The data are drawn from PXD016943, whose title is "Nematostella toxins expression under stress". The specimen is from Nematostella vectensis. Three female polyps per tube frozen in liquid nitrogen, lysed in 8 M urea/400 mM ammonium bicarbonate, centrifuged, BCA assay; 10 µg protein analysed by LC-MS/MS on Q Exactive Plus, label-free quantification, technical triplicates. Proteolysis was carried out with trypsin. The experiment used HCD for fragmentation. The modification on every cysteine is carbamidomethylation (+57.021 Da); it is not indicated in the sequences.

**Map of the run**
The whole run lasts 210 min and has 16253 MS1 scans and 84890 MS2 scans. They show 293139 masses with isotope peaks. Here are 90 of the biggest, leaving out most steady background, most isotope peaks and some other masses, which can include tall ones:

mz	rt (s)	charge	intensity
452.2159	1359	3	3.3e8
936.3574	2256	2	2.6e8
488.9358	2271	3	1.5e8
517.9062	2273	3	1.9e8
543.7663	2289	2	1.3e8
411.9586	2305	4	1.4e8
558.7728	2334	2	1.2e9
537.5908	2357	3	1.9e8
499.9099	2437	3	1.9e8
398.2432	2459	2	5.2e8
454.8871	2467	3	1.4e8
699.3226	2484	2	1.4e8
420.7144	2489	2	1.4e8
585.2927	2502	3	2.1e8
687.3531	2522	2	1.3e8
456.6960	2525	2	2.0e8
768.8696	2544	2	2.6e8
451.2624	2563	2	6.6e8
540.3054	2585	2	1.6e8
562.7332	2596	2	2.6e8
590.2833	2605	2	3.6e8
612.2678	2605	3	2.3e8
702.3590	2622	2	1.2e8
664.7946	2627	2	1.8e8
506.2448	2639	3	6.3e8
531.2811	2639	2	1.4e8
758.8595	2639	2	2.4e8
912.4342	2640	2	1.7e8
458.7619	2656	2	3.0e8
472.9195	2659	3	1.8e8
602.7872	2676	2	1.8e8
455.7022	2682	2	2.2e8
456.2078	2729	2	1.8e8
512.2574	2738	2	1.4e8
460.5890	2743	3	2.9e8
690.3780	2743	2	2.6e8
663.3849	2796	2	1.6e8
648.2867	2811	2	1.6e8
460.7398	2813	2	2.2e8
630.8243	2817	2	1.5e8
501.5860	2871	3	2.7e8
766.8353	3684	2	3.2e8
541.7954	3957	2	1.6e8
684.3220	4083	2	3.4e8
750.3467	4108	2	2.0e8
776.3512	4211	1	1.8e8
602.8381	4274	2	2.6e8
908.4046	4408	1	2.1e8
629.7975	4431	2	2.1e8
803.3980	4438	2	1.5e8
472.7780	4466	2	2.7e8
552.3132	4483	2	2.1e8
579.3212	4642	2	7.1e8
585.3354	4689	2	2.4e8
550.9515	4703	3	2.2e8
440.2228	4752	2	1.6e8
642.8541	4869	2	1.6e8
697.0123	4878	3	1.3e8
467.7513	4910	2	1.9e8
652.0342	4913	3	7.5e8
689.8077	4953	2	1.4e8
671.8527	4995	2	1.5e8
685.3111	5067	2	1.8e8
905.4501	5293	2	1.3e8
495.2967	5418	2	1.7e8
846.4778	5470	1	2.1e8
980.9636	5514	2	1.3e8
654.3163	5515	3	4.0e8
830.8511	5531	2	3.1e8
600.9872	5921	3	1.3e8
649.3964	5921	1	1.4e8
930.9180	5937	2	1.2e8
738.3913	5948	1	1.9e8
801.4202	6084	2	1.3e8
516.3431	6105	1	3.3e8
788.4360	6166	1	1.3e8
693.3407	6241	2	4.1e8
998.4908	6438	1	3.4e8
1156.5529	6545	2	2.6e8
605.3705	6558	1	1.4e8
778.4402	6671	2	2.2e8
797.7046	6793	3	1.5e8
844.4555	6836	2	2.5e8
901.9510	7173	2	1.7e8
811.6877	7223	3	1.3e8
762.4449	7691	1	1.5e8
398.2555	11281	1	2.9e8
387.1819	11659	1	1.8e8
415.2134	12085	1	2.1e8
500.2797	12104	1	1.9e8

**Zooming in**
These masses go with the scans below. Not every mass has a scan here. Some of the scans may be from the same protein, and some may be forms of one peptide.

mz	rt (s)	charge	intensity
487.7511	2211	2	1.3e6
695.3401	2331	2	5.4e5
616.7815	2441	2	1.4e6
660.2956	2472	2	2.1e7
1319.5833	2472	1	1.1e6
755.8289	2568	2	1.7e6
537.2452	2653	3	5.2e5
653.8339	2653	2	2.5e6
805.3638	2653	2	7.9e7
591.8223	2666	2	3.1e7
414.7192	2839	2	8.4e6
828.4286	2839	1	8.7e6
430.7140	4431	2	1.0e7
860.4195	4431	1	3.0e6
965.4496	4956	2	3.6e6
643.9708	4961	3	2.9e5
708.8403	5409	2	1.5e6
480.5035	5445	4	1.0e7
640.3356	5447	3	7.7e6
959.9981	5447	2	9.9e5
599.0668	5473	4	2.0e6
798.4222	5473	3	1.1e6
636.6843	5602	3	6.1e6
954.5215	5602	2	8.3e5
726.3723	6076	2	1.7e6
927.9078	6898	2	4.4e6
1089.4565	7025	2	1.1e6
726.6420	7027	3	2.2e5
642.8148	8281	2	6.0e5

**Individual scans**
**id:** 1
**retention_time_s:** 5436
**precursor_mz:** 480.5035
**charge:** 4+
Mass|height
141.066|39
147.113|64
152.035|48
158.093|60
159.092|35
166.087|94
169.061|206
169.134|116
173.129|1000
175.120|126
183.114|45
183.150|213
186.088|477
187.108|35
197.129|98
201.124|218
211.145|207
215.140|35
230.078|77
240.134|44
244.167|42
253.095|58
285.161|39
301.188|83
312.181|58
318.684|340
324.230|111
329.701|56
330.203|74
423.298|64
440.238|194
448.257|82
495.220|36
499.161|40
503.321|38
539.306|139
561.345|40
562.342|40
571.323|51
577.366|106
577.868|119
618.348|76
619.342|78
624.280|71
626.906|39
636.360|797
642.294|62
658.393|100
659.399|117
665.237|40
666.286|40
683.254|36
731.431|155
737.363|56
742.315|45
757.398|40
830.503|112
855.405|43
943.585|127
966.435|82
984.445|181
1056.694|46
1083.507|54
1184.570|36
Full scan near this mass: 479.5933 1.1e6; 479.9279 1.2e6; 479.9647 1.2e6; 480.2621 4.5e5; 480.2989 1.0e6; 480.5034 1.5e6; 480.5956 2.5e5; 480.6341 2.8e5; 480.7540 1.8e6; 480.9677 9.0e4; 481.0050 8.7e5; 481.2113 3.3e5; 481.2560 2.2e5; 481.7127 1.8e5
Proposed peptide: TVELDHFLNDVPVQHR
Chance of being right: 90%
Peak annotations: 175.120 [y1], 312.181 [y2], 440.238 [y3], 539.306 [y4], 636.360 [y5], 318.684 [y5²⁺], 201.124 [b2], 1184.570 [b10], 158.093 [y1-NH3], 183.114 [b2-H2O], 173.129 [a2], 169.134 [internal-VP-CO], 197.129 [internal-VP], 230.078 [internal-ND], 253.095 [internal-DH], 495.220 [internal-ELDH]

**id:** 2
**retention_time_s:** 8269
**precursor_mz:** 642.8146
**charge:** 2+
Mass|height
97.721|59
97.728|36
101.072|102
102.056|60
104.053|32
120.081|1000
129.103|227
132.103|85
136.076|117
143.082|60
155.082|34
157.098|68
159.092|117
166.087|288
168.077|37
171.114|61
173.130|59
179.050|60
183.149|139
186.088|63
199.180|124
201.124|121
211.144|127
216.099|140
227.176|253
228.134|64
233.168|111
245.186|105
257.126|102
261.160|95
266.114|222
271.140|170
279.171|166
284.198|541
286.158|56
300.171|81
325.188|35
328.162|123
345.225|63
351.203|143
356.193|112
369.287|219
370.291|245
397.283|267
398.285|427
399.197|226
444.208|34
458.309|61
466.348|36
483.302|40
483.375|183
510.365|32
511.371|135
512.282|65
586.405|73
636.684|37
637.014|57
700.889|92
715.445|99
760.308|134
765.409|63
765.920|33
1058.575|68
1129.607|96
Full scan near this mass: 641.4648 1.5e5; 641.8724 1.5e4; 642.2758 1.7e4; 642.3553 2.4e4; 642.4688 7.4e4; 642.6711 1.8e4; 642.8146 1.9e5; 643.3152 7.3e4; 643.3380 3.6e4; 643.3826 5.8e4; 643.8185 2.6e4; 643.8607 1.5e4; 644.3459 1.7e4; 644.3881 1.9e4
Proposed peptide: SQLDSNDVFLF
Chance of being right: 80%
Alternatives: another sequence or form (20%)
Peak annotations: 166.087 [y1], 279.171 [y2], 216.099 [b2], 444.208 [b4], 760.308 [b7], 261.160 [y2-H2O], 101.072 [imm(Q)], 120.081 [imm(F)]

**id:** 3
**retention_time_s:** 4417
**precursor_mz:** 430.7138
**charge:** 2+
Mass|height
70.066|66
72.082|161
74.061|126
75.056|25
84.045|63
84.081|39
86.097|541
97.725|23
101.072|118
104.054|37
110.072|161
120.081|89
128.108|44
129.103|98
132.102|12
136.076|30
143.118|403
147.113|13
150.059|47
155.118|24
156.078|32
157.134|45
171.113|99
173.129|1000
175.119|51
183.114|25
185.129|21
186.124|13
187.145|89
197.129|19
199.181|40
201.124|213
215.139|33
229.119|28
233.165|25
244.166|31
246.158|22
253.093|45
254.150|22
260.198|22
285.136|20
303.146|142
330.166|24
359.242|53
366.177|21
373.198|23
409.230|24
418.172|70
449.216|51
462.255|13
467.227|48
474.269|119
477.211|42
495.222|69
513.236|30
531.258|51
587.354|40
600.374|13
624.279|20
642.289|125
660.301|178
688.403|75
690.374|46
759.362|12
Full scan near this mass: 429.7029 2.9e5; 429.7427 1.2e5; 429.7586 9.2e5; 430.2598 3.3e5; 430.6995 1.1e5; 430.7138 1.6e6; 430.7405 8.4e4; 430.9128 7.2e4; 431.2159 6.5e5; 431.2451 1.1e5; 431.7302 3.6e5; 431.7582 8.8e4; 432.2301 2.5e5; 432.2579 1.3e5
Proposed peptide: TVELDHF
Chance of being right: 98%
Peak annotations: 303.146 [y2], 418.172 [y3], 531.258 [y4], 660.301 [y5], 759.362 [y6], 201.124 [b2], 330.166 [b3], 285.136 [y2-H2O], 642.289 [y5-H2O], 183.114 [b2-H2O], 74.061 [a1], 173.129 [a2], 229.119 [internal-VE], 253.093 [internal-DH], 366.177 [internal-LDH], 495.222 [internal-ELDH], 72.082 [imm(V)], 84.045 [imm(E-H2O)], 86.097 [imm(L/I)], 110.072 [imm(H)], 120.081 [imm(F)]

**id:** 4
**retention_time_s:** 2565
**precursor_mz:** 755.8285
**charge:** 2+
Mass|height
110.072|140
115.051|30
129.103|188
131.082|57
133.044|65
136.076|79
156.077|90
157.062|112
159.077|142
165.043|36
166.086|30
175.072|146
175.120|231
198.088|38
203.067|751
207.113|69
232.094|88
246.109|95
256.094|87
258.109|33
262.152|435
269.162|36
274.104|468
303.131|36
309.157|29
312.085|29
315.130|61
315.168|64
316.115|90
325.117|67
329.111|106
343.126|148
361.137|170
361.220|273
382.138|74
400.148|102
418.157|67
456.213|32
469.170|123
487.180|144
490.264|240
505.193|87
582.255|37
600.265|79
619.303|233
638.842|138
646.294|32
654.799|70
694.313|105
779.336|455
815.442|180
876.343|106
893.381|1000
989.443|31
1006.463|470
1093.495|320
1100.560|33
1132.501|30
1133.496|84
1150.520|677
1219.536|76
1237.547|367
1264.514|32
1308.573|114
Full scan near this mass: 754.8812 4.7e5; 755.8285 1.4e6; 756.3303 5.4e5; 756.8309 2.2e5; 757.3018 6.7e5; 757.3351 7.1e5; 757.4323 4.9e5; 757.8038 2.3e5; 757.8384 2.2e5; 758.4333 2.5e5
Proposed peptide: SDASGSLNCEEVSR
Chance of being right: 99%
Peak annotations: 175.120 [y1], 262.152 [y2], 361.220 [y3], 490.264 [y4], 619.303 [y5], 779.336 [y6], 893.381 [y7], 1006.463 [y8], 1093.495 [y9], 1150.520 [y10], 1237.547 [y11], 654.799 [y12²⁺], 203.067 [b2], 274.104 [b3], 361.137 [b4], 418.157 [b5], 505.193 [b6], 989.443 [y8-NH3], 1132.501 [y10-H2O], 1133.496 [y10-NH3], 1219.536 [y11-H2O], 256.094 [b3-H2O], 343.126 [b4-H2O], 400.148 [b5-H2O], 487.180 [b6-H2O], 600.265 [b7-H2O], 175.072 [a2], 246.109 [a3], 131.082 [internal-AS-CO], 159.077 [internal-AS], 232.094 [internal-SGS], 303.131 [internal-ASGS], 315.168 [internal-SLN], 133.044 [imm(C(cam))]

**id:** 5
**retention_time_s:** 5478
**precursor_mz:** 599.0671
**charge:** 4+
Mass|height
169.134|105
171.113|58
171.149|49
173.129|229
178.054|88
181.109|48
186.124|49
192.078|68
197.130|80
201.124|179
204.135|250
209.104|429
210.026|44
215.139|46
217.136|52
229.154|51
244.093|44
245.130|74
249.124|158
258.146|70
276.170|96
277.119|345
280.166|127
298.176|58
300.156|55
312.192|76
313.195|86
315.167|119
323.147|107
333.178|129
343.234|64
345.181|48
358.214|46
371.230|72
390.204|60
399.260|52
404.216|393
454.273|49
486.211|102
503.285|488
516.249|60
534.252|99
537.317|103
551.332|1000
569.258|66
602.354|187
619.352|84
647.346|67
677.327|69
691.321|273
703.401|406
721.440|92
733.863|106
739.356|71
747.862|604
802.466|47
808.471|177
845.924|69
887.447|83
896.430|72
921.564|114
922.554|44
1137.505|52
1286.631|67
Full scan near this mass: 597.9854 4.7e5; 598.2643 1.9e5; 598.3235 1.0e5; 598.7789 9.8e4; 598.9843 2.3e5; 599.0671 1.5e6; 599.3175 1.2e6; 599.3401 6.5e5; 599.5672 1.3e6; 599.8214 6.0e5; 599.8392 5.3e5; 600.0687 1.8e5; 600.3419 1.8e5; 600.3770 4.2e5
Proposed peptide: AHNYLGQTDHPFLPVTVVAEGK
Chance of being right: 99%
Peak annotations: 204.135 [y2], 333.178 [y3], 404.216 [y4], 503.285 [y5], 602.354 [y6], 703.401 [y7], 802.466 [y8], 209.104 [b2], 323.147 [b3], 486.211 [b4], 1137.505 [b10], 569.258 [b10²⁺], 691.321 [b12²⁺], 747.862 [b13²⁺], 845.924 [b15²⁺], 186.124 [y2-H2O], 315.167 [y3-H2O], 739.356 [b13-NH3²⁺], 887.447 [b16-H2O²⁺], 181.109 [a2], 169.134 [internal-PV-CO], 171.113 [internal-LG], 173.129 [internal-VT-CO], 197.130 [internal-PV], 201.124 [internal-VT], 217.136 [internal-PF-CO], 245.130 [internal-PF], 280.166 [internal-PVT-H2O], 298.176 [internal-PVT], 300.156 [internal-VAE], 358.214 [internal-PFL], 371.230 [internal-TVVA], 399.260 [internal-VTVV]

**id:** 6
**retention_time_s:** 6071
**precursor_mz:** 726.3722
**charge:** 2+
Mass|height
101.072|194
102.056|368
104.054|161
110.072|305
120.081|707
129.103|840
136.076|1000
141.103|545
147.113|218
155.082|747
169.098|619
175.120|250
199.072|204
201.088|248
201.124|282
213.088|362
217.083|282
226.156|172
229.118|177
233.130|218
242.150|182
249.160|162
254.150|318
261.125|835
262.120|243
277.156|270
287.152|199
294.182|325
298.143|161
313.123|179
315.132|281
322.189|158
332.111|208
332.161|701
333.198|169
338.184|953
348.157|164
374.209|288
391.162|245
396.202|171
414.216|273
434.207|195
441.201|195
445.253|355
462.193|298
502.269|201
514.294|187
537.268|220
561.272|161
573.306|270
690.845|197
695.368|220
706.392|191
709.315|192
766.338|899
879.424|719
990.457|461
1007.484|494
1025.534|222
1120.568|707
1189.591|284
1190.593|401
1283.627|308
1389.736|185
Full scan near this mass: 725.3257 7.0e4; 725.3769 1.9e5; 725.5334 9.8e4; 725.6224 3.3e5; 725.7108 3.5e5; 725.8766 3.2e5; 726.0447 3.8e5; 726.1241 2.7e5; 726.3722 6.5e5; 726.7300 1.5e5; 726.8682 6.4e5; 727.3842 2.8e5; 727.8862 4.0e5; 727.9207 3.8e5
Proposed peptide: M[+15.9949]LAIQEEAVEFR
Chance of being right: 70%
Alternatives: another sequence or form (30%)
Peak annotations: 175.120 [y1], 322.189 [y2], 879.424 [y7], 1007.484 [y8], 1120.568 [y9], 261.125 [b2], 332.161 [b3], 445.253 [b4], 573.306 [b5], 434.207 [y3-NH3], 990.457 [y8-NH3], 233.130 [a2], 101.072 [imm(Q)], 102.056 [imm(E)], 104.054 [imm(M)], 120.081 [imm(F)]

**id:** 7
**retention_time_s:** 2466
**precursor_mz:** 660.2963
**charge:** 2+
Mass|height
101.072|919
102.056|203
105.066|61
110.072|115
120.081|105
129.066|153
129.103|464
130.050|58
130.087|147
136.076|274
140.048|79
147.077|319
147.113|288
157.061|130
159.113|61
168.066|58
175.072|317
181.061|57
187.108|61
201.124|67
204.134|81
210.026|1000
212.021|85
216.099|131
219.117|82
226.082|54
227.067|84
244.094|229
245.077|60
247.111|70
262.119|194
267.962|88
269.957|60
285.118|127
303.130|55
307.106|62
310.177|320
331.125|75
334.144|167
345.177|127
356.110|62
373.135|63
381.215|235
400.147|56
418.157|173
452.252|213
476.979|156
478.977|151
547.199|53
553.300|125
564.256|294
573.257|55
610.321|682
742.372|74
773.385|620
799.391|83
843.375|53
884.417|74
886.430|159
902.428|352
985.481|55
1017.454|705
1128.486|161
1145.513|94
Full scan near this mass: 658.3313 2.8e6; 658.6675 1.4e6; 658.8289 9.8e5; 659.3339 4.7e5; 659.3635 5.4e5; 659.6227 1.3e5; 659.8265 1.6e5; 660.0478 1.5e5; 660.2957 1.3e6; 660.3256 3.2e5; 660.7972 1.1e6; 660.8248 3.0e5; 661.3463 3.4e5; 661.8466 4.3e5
Proposed peptide: SSQDEYGTAAYK
Chance of being right: 99%
Peak annotations: 147.113 [y1], 310.177 [y2], 381.215 [y3], 452.252 [y4], 553.300 [y5], 610.321 [y6], 773.385 [y7], 902.428 [y8], 1017.454 [y9], 1145.513 [y10], 573.257 [y10²⁺], 175.072 [b2], 303.130 [b3], 418.157 [b4], 547.199 [b5], 129.103 [y1-H2O], 130.087 [y1-NH3], 884.417 [y8-H2O], 1128.486 [y10-NH3], 564.256 [y10-H2O²⁺], 157.061 [b2-H2O], 285.118 [b3-H2O], 400.147 [b4-H2O], 147.077 [a2], 216.099 [internal-SQ], 227.067 [internal-DE-H2O], 244.094 [internal-QD], 245.077 [internal-DE], 331.125 [internal-SQD], 373.135 [internal-QDE], 101.072 [imm(Q)], 102.056 [imm(E)], 136.076 [imm(Y)]

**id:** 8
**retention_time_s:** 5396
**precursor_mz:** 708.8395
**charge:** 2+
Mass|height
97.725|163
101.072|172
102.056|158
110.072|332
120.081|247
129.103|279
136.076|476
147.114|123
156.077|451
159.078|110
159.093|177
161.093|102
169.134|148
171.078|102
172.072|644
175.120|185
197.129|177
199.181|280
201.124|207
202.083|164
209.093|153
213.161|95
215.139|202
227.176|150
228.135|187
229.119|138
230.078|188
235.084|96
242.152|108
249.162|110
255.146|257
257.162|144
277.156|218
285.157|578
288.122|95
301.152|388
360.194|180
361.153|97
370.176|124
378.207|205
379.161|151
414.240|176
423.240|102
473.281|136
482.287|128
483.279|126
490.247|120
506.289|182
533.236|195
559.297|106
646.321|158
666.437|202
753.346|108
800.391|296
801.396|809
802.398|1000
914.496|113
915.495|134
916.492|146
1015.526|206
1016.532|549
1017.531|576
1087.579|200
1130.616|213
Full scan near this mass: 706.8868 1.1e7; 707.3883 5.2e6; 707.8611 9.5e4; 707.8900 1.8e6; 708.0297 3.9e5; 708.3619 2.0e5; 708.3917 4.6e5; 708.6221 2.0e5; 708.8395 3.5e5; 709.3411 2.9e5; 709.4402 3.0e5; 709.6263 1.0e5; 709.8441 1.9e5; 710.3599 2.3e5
Proposed peptide: EPSTENLLYDVH
Chance of being right: 85%
Alternatives: another sequence or form (15%)
Peak annotations: 156.077 [y1], 255.146 [y2], 370.176 [y3], 533.236 [y4], 646.321 [y5], 209.093 [b2-H2O], 753.346 [b7-H2O], 102.056 [a1], 110.072 [imm(H)], 136.076 [imm(Y)]

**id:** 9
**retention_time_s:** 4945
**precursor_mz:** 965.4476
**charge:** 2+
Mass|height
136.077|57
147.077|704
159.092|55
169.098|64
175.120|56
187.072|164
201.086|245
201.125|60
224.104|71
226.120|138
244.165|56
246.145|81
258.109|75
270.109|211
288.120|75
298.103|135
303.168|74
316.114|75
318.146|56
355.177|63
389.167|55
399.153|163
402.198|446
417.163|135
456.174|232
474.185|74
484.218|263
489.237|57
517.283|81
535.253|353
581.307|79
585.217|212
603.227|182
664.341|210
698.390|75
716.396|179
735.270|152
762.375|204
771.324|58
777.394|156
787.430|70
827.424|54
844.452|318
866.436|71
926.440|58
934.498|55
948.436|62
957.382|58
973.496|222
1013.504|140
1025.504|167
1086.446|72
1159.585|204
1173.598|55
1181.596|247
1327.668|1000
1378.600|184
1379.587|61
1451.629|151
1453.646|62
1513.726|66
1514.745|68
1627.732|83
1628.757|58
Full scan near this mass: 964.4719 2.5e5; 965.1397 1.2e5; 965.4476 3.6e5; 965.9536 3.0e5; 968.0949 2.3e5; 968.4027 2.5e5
Proposed peptide: ESAEGEPAWEGAGKEVGVQ
Chance of being right: 99%
Peak annotations: 147.077 [y1], 246.145 [y2], 303.168 [y3], 716.396 [y7], 787.430 [y8], 844.452 [y9], 973.496 [y10], 1159.585 [y11], 1327.668 [y13], 664.341 [y13²⁺], 1513.726 [y15], 288.120 [b3], 417.163 [b4], 474.185 [b5], 603.227 [b6], 771.324 [b8], 1086.446 [b10], 1627.732 [b16], 698.390 [y7-H2O], 827.424 [y9-NH3], 270.109 [b3-H2O], 399.153 [b4-H2O], 456.174 [b5-H2O], 585.217 [b6-H2O], 389.167 [a4], 169.098 [internal-PA], 187.072 [internal-EG], 201.086 [internal-AE], 258.109 [internal-AEG], 298.103 [internal-EGE-H2O], 316.114 [internal-EGE], 355.177 [internal-PAW], 484.218 [internal-EPAW], 159.092 [imm(W)]

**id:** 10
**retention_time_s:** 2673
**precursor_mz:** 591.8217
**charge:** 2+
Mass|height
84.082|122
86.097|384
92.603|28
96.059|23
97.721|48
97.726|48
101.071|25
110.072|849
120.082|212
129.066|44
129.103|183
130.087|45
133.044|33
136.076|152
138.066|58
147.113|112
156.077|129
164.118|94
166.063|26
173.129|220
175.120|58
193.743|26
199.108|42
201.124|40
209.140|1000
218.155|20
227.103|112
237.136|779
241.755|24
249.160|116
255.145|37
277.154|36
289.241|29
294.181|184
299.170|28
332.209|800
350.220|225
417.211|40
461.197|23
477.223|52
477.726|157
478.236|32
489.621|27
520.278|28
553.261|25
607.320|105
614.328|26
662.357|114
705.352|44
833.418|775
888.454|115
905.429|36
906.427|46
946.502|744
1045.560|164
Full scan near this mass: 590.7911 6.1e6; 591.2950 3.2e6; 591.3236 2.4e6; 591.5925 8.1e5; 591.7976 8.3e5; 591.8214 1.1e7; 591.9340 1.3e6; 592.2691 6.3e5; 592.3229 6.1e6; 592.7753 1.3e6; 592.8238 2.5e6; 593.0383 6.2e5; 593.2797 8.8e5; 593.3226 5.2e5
Proposed peptide: HVLPEAYTPR
Chance of being right: 99%
Peak annotations: 175.120 [y1], 607.320 [y5], 833.418 [y7], 417.211 [y7²⁺], 946.502 [y8], 237.136 [b2], 350.220 [b3], 255.145 [y2-NH3], 332.209 [b3-H2O], 209.140 [a2], 199.108 [internal-TP], 227.103 [internal-PE], 86.097 [imm(L/I)], 110.072 [imm(H)], 136.076 [imm(Y)]

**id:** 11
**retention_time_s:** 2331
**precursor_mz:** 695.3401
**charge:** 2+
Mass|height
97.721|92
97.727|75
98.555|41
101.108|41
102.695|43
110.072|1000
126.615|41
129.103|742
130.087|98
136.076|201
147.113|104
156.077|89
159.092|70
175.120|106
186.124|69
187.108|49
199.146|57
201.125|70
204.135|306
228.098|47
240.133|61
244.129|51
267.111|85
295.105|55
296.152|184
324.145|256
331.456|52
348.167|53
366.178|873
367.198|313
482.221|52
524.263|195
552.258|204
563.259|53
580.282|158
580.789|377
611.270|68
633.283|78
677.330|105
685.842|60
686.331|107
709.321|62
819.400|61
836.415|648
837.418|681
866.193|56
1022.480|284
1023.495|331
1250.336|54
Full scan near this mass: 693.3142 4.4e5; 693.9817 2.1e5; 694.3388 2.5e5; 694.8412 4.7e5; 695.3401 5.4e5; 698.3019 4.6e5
Proposed peptide: VEHWPKEDYGK as its M+2 isotope
Chance of being right: 99%
Peak annotations: 147.113 [y1], 204.135 [y2], 367.198 [y3], 482.221 [y4], 611.270 [y5], 836.415 [y7], 580.282 [y9²⁺], 366.178 [b3], 552.258 [b4], 129.103 [y1-H2O], 130.087 [y1-NH3], 186.124 [y2-H2O], 187.108 [y2-NH3], 348.167 [b3-H2O], 201.125 [a2], 524.263 [a4], 267.111 [internal-EH], 296.152 [internal-HW-CO], 324.145 [internal-HW], 101.108 [imm(K)], 110.072 [imm(H)], 136.076 [imm(Y)], 159.092 [imm(W)], 837.418 [y7+i]

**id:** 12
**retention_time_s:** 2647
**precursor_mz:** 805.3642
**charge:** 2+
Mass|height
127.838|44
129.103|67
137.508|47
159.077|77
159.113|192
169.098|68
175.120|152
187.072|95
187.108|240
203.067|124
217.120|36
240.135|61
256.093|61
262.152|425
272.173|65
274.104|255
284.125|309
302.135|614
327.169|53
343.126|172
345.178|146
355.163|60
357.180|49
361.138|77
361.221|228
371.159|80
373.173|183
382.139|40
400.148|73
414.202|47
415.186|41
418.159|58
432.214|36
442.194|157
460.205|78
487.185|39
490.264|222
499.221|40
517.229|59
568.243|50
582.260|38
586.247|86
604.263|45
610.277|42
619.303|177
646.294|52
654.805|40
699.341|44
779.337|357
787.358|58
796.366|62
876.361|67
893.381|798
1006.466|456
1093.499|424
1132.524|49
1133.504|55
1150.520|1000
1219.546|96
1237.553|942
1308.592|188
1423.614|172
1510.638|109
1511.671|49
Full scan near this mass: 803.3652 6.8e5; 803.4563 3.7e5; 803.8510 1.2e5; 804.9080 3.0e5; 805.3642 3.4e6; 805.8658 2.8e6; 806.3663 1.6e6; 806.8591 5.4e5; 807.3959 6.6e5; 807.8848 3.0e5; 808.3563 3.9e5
Against scan 4, this peptide measures about 99.07 Da heavier. Shared peaks include scan 4's y4, y5, y6, y7, y8, y9, y10 and y11. Shifted by that mass: scan 4's b2 to 302.135 (b3 here), b3 to 373.173 (b4 here), b4 to 460.205 (b5 here), b5 to 517.229 (b6 here), b6 to 604.263 (b7 here).
Proposed peptide: VSDASGSLNCEEVSR
Chance of being right: 99%
Peak annotations: 175.120 [y1], 262.152 [y2], 361.221 [y3], 490.264 [y4], 619.303 [y5], 779.337 [y6], 893.381 [y7], 1006.466 [y8], 1093.499 [y9], 1150.520 [y10], 1237.553 [y11], 1308.592 [y12], 1423.614 [y13], 1510.638 [y14], 187.108 [b2], 302.135 [b3], 373.173 [b4], 460.205 [b5], 517.229 [b6], 604.263 [b7], 876.361 [y7-NH3], 1219.546 [y11-H2O], 610.277 [y11-H2O²⁺], 169.098 [b2-H2O], 284.125 [b3-H2O], 355.163 [b4-H2O], 442.194 [b5-H2O], 499.221 [b6-H2O], 586.247 [b7-H2O], 159.113 [a2], 345.178 [a4], 159.077 [internal-AS], 187.072 [internal-DA], 203.067 [internal-SD], 256.093 [internal-SDA-H2O], 274.104 [internal-SDA], 361.138 [internal-SDAS]

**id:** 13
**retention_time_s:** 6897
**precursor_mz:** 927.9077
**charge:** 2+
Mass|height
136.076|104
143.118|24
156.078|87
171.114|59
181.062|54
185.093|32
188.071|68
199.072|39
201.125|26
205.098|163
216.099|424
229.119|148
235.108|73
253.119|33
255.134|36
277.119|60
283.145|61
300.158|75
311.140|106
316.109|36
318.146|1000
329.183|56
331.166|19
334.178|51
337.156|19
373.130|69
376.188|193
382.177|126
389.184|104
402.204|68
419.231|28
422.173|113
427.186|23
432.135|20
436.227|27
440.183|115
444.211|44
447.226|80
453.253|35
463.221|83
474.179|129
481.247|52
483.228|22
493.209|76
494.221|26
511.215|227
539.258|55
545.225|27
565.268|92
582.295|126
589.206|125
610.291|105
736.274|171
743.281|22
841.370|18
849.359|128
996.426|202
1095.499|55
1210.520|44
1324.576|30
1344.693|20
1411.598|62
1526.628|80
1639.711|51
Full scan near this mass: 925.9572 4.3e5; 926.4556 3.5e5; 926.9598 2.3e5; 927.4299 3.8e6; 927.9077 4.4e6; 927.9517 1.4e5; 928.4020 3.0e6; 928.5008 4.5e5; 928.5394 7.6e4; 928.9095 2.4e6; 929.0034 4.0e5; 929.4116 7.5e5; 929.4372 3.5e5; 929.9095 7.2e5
Proposed peptide: SQLDSNDVFLFDTGCH
Chance of being right: 99%
Peak annotations: 156.078 [y1], 316.109 [y2], 373.130 [y3], 474.179 [y4], 589.206 [y5], 736.274 [y6], 849.359 [y7], 996.426 [y8], 1095.499 [y9], 1210.520 [y10], 1324.576 [y11], 1411.598 [y12], 1526.628 [y13], 1639.711 [y14], 216.099 [b2], 329.183 [b3], 444.211 [b4], 199.072 [b2-NH3], 427.186 [b4-NH3], 743.281 [b7-NH3], 841.370 [b8-H2O], 376.188 [internal-LFD], 432.135 [internal-DSND]

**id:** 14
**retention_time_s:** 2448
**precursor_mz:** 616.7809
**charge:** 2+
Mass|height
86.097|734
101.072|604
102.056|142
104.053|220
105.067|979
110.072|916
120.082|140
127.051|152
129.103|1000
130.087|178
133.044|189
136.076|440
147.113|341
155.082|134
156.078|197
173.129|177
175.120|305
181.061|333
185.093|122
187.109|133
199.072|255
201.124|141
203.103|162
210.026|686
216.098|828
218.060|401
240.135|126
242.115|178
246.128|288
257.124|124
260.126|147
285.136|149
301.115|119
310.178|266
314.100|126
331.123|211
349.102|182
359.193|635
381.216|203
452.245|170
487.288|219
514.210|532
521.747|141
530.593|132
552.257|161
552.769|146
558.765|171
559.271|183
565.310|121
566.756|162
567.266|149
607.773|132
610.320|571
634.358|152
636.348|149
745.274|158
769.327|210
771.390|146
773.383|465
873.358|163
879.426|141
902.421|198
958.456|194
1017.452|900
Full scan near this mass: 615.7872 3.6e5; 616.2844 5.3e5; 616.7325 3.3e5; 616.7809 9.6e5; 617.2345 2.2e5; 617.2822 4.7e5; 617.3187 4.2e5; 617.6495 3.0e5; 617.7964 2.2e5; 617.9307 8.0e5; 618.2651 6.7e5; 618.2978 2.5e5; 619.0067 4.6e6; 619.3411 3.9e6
Against scan 7, the neutral mass is about 87.03 Da lighter. The peaks in common include that scan's y1, y2, y3, y4, y6, y7, y8 and y9. Shifted by that mass: that scan's b3 to 216.098 (b2 here), b4 to 331.123 (b3 here).
Proposed peptide: SQDEYGTAAYK
Chance of being right: 99%
Peak annotations: 147.113 [y1], 310.178 [y2], 381.216 [y3], 452.245 [y4], 610.320 [y6], 773.383 [y7], 902.421 [y8], 1017.452 [y9], 216.098 [b2], 331.123 [b3], 129.103 [y1-H2O], 130.087 [y1-NH3], 199.072 [b2-NH3], 314.100 [b3-NH3], 607.773 [precursor-H2O²⁺], 101.072 [imm(Q)], 102.056 [imm(E)], 136.076 [imm(Y)]

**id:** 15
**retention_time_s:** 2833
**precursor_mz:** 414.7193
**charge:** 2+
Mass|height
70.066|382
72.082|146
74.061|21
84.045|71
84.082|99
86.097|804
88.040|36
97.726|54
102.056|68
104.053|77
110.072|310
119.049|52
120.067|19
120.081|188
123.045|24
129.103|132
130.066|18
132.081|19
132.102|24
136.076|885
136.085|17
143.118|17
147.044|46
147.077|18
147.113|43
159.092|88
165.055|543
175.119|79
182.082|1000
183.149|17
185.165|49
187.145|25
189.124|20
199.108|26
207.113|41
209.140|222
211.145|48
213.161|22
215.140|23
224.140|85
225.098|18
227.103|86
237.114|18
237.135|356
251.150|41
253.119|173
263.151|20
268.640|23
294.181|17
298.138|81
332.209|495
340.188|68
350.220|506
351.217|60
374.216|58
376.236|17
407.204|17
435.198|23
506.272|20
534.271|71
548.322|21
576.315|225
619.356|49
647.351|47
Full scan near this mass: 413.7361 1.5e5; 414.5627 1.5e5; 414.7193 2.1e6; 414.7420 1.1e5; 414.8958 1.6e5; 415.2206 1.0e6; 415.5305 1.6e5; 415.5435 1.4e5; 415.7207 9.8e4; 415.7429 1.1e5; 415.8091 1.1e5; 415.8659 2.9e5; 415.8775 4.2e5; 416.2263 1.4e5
Compared with scan 10, the neutral mass is about 354.20 Da lighter. The peaks in common include that scan's b2 and b3. Moved by the same mass: scan 10's y5 to 253.119 (y2 here).
Proposed peptide: HVLPEAY
Chance of being right: 90%
Peak annotations: 182.082 [y1], 253.119 [y2], 237.135 [b2], 350.220 [b3], 224.140 [b4²⁺], 576.315 [b5], 647.351 [b6], 332.209 [b3-H2O], 209.140 [a2], 548.322 [a5], 619.356 [a6], 183.149 [internal-LP-CO], 185.165 [internal-VL-CO], 199.108 [internal-PE-CO], 211.145 [internal-LP], 213.161 [internal-VL], 227.103 [internal-PE], 298.138 [internal-PEA], 340.188 [internal-LPE], 70.066 [imm(P)], 72.082 [imm(V)], 84.045 [imm(E-H2O)], 86.097 [imm(L/I)], 102.056 [imm(E)], 110.072 [imm(H)], 136.076 [imm(Y)]

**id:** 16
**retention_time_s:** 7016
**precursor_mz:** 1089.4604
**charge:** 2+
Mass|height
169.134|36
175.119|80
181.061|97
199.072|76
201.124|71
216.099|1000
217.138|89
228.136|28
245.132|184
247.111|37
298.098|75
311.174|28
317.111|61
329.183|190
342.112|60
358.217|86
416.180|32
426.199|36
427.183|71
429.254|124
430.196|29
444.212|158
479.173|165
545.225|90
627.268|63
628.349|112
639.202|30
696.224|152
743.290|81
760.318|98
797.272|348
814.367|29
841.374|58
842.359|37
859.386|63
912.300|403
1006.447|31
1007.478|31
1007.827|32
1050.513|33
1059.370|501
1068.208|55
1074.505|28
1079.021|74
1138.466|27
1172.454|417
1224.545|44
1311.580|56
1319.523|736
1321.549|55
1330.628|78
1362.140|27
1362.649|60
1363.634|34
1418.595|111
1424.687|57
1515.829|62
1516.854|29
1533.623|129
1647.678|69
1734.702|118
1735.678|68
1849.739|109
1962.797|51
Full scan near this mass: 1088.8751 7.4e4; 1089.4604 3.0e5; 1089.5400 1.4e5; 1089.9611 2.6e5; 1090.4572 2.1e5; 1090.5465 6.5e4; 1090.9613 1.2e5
Compared with scan 13, the neutral mass is about 323.11 Da heavier. Shared peaks include scan 13's b2, b3 and b4. Shifted by that mass: scan 13's y1 to 479.173 (y3 here), y2 to 639.202 (y4 here), y3 to 696.224 (y5 here), y4 to 797.272 (y6 here), y5 to 912.300 (y7 here).
Proposed peptide: SQLDSNDVFLFDTGCHCY
Chance of being right: 99%
Peak annotations: 342.112 [y2], 479.173 [y3], 639.202 [y4], 696.224 [y5], 797.272 [y6], 912.300 [y7], 1059.370 [y8], 1172.454 [y9], 1319.523 [y10], 1418.595 [y11], 1533.623 [y12], 1647.678 [y13], 1734.702 [y14], 1849.739 [y15], 1962.797 [y16], 216.099 [b2], 329.183 [b3], 444.212 [b4], 760.318 [b7], 859.386 [b8], 1006.447 [b9], 199.072 [b2-NH3], 311.174 [b3-H2O], 426.199 [b4-H2O], 427.183 [b4-NH3], 627.268 [b6-H2O], 743.290 [b7-NH3], 841.374 [b8-H2O], 842.359 [b8-NH3], 1363.634 [b12-H2O], 298.098 [internal-CH], 317.111 [internal-DSN], 416.180 [internal-SNDV], 430.196 [internal-LDSN]

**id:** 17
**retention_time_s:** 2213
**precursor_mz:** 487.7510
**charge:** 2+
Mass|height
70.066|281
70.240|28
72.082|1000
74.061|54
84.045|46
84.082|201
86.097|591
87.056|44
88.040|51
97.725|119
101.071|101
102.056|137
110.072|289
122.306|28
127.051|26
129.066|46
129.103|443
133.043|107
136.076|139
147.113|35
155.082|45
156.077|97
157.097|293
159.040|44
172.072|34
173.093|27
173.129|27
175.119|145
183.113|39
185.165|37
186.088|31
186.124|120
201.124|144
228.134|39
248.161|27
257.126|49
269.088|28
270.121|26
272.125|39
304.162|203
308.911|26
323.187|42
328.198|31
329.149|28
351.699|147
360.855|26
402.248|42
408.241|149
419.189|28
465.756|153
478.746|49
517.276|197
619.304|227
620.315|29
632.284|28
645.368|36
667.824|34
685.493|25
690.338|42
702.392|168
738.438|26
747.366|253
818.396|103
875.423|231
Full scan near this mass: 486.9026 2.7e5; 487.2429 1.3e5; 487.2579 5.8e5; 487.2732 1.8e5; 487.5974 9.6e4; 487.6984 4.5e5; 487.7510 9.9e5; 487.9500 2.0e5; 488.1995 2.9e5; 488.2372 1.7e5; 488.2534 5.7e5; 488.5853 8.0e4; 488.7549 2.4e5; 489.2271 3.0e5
Proposed peptide: VGAGASIDER
Chance of being right: 99%
Peak annotations: 175.119 [y1], 304.162 [y2], 419.189 [y3], 619.304 [y5], 690.338 [y6], 747.366 [y7], 818.396 [y8], 875.423 [y9], 157.097 [b2], 228.134 [b3], 129.103 [a2], 478.746 [precursor-H2O²⁺], 101.071 [internal-GA-CO], 129.066 [internal-GA], 173.129 [internal-SI-CO], 183.113 [internal-SI-H2O], 186.088 [internal-GAG], 201.124 [internal-SI], 257.126 [internal-GAGA], 72.082 [imm(V)], 84.045 [imm(E-H2O)], 86.097 [imm(L/I)], 88.040 [imm(D)], 102.056 [imm(E)]

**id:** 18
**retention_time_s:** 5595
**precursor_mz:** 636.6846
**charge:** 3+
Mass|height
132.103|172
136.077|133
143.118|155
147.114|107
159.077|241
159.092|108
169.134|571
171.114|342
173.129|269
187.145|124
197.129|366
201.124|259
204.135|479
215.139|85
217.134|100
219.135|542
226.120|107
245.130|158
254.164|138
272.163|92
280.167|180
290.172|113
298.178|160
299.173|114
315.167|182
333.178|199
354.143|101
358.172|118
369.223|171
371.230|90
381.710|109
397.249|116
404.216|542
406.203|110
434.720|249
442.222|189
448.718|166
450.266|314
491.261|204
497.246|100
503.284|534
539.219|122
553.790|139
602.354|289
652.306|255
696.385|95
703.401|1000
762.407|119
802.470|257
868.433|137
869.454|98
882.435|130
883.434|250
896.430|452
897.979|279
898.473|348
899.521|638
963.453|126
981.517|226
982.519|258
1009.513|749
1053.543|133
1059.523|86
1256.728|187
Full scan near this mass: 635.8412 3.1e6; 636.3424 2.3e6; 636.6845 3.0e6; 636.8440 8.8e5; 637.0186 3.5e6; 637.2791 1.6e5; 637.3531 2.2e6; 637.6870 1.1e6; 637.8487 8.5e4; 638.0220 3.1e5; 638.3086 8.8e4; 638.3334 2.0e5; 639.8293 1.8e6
Against scan 5, the neutral mass is about 485.21 Da lighter. The peaks in common include that scan's y2, y3, y4, y5, y6, y7 and y8. Moved by the same mass, divided by the ion's charge: that scan's b10 to 652.306 (b6 here), b12²⁺ to 448.718 (b8²⁺ here).
Proposed peptide: LGQTDHPFLPVTVVAEGK
Chance of being right: 99%
Peak annotations: 147.114 [y1], 204.135 [y2], 333.178 [y3], 404.216 [y4], 503.284 [y5], 602.354 [y6], 703.401 [y7], 802.470 [y8], 899.521 [y9], 450.266 [y9²⁺], 1256.728 [y12], 897.979 [y17²⁺], 171.114 [b2], 299.173 [b3], 652.306 [b6], 896.430 [b8], 448.718 [b8²⁺], 1009.513 [b9], 553.790 [b10²⁺], 315.167 [y3-H2O], 143.118 [a2], 868.433 [a8], 981.517 [a9], 169.134 [internal-PV-CO], 173.129 [internal-VT-CO], 197.129 [internal-PV], 201.124 [internal-VT], 217.134 [internal-PF-CO], 245.130 [internal-PF], 280.167 [internal-PVT-H2O], 298.178 [internal-PVT], 354.143 [internal-TDH], 371.230 [internal-TVVA], 397.249 [internal-PVTV], 898.473 [y17²⁺+i], 982.519 [a9+i]

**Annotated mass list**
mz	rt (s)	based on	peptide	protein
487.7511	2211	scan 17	VGAGASIDER	Gelsolin-like domain-containing protein (A7RZ88)
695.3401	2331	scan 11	VEHWPKEDYGK as its M+2 isotope	Gelsolin-like domain-containing protein (A7RZ88)
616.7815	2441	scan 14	SQDEYGTAAYK	Gelsolin-like domain-containing protein (A7RZ88)
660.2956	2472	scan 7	SSQDEYGTAAYK	Gelsolin-like domain-containing protein (A7RZ88)
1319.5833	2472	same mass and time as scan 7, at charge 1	SSQDEYGTAAYK	Gelsolin-like domain-containing protein (A7RZ88)
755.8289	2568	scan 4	SDASGSLNCEEVSR	Gelsolin-like domain-containing protein (A7RZ88)
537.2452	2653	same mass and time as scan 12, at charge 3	VSDASGSLNCEEVSR	Gelsolin-like domain-containing protein (A7RZ88)
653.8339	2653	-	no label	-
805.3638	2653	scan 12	VSDASGSLNCEEVSR	Gelsolin-like domain-containing protein (A7RZ88)
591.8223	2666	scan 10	HVLPEAYTPR	Gelsolin-like domain-containing protein (A7RZ88)
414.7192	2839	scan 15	HVLPEAY	Gelsolin-like domain-containing protein (A7RZ88)
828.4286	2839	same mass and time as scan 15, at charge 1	HVLPEAY	Gelsolin-like domain-containing protein (A7RZ88)
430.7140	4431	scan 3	TVELDHF	Gelsolin-like domain-containing protein (A7RZ88)
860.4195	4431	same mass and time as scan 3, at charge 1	TVELDHF	Gelsolin-like domain-containing protein (A7RZ88)
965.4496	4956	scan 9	ESAEGEPAWEGAGKEVGVQ	Gelsolin-like domain-containing protein (A7RZ88)
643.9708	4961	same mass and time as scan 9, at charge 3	ESAEGEPAWEGAGKEVGVQ	Gelsolin-like domain-containing protein (A7RZ88)
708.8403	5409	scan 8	EPSTENLLYDVH	Gelsolin-like domain-containing protein (A7RZ88)
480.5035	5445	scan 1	TVELDHFLNDVPVQHR	Gelsolin-like domain-containing protein (A7RZ88)
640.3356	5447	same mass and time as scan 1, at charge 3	TVELDHFLNDVPVQHR	Gelsolin-like domain-containing protein (A7RZ88)
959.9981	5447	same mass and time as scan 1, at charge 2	TVELDHFLNDVPVQHR	Gelsolin-like domain-containing protein (A7RZ88)
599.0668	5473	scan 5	AHNYLGQTDHPFLPVTVVAEGK	Gelsolin-like domain-containing protein (A7RZ88)
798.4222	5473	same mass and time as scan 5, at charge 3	AHNYLGQTDHPFLPVTVVAEGK	Gelsolin-like domain-containing protein (A7RZ88)
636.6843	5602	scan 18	LGQTDHPFLPVTVVAEGK	Gelsolin-like domain-containing protein (A7RZ88)
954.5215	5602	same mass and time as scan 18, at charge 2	LGQTDHPFLPVTVVAEGK	Gelsolin-like domain-containing protein (A7RZ88)
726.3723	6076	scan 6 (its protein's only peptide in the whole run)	M[+15.9949]LAIQEEAVEFR (uncertain)	Uncharacterized protein (A7S5V8), if the peptide is right (rests on one peptide)
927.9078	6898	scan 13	SQLDSNDVFLFDTGCH	Gelsolin-like domain-containing protein (A7RZ88)
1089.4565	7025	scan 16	SQLDSNDVFLFDTGCHCY	Gelsolin-like domain-containing protein (A7RZ88)
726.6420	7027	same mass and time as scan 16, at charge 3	SQLDSNDVFLFDTGCHCY	Gelsolin-like domain-containing protein (A7RZ88)
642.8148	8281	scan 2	SQLDSNDVFLF (uncertain)	Gelsolin-like domain-containing protein (A7RZ88), if the peptide is right

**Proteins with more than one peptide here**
- Scans 1, 3, 4, 5, 7, 8, 9, 10, 11, 12, 13, 14, 15, 16, 17 and 18: 16 peptides of Gelsolin-like domain-containing protein (NEMVEDRAFT_v1g98476, A7RZ88). These scans cover residues 31-49, 58-68, 83-94, 101-128, 158-167, 261-275, 282-299, 302-311 and 318-339 of its 348 residues. Scan 2 may belong here too.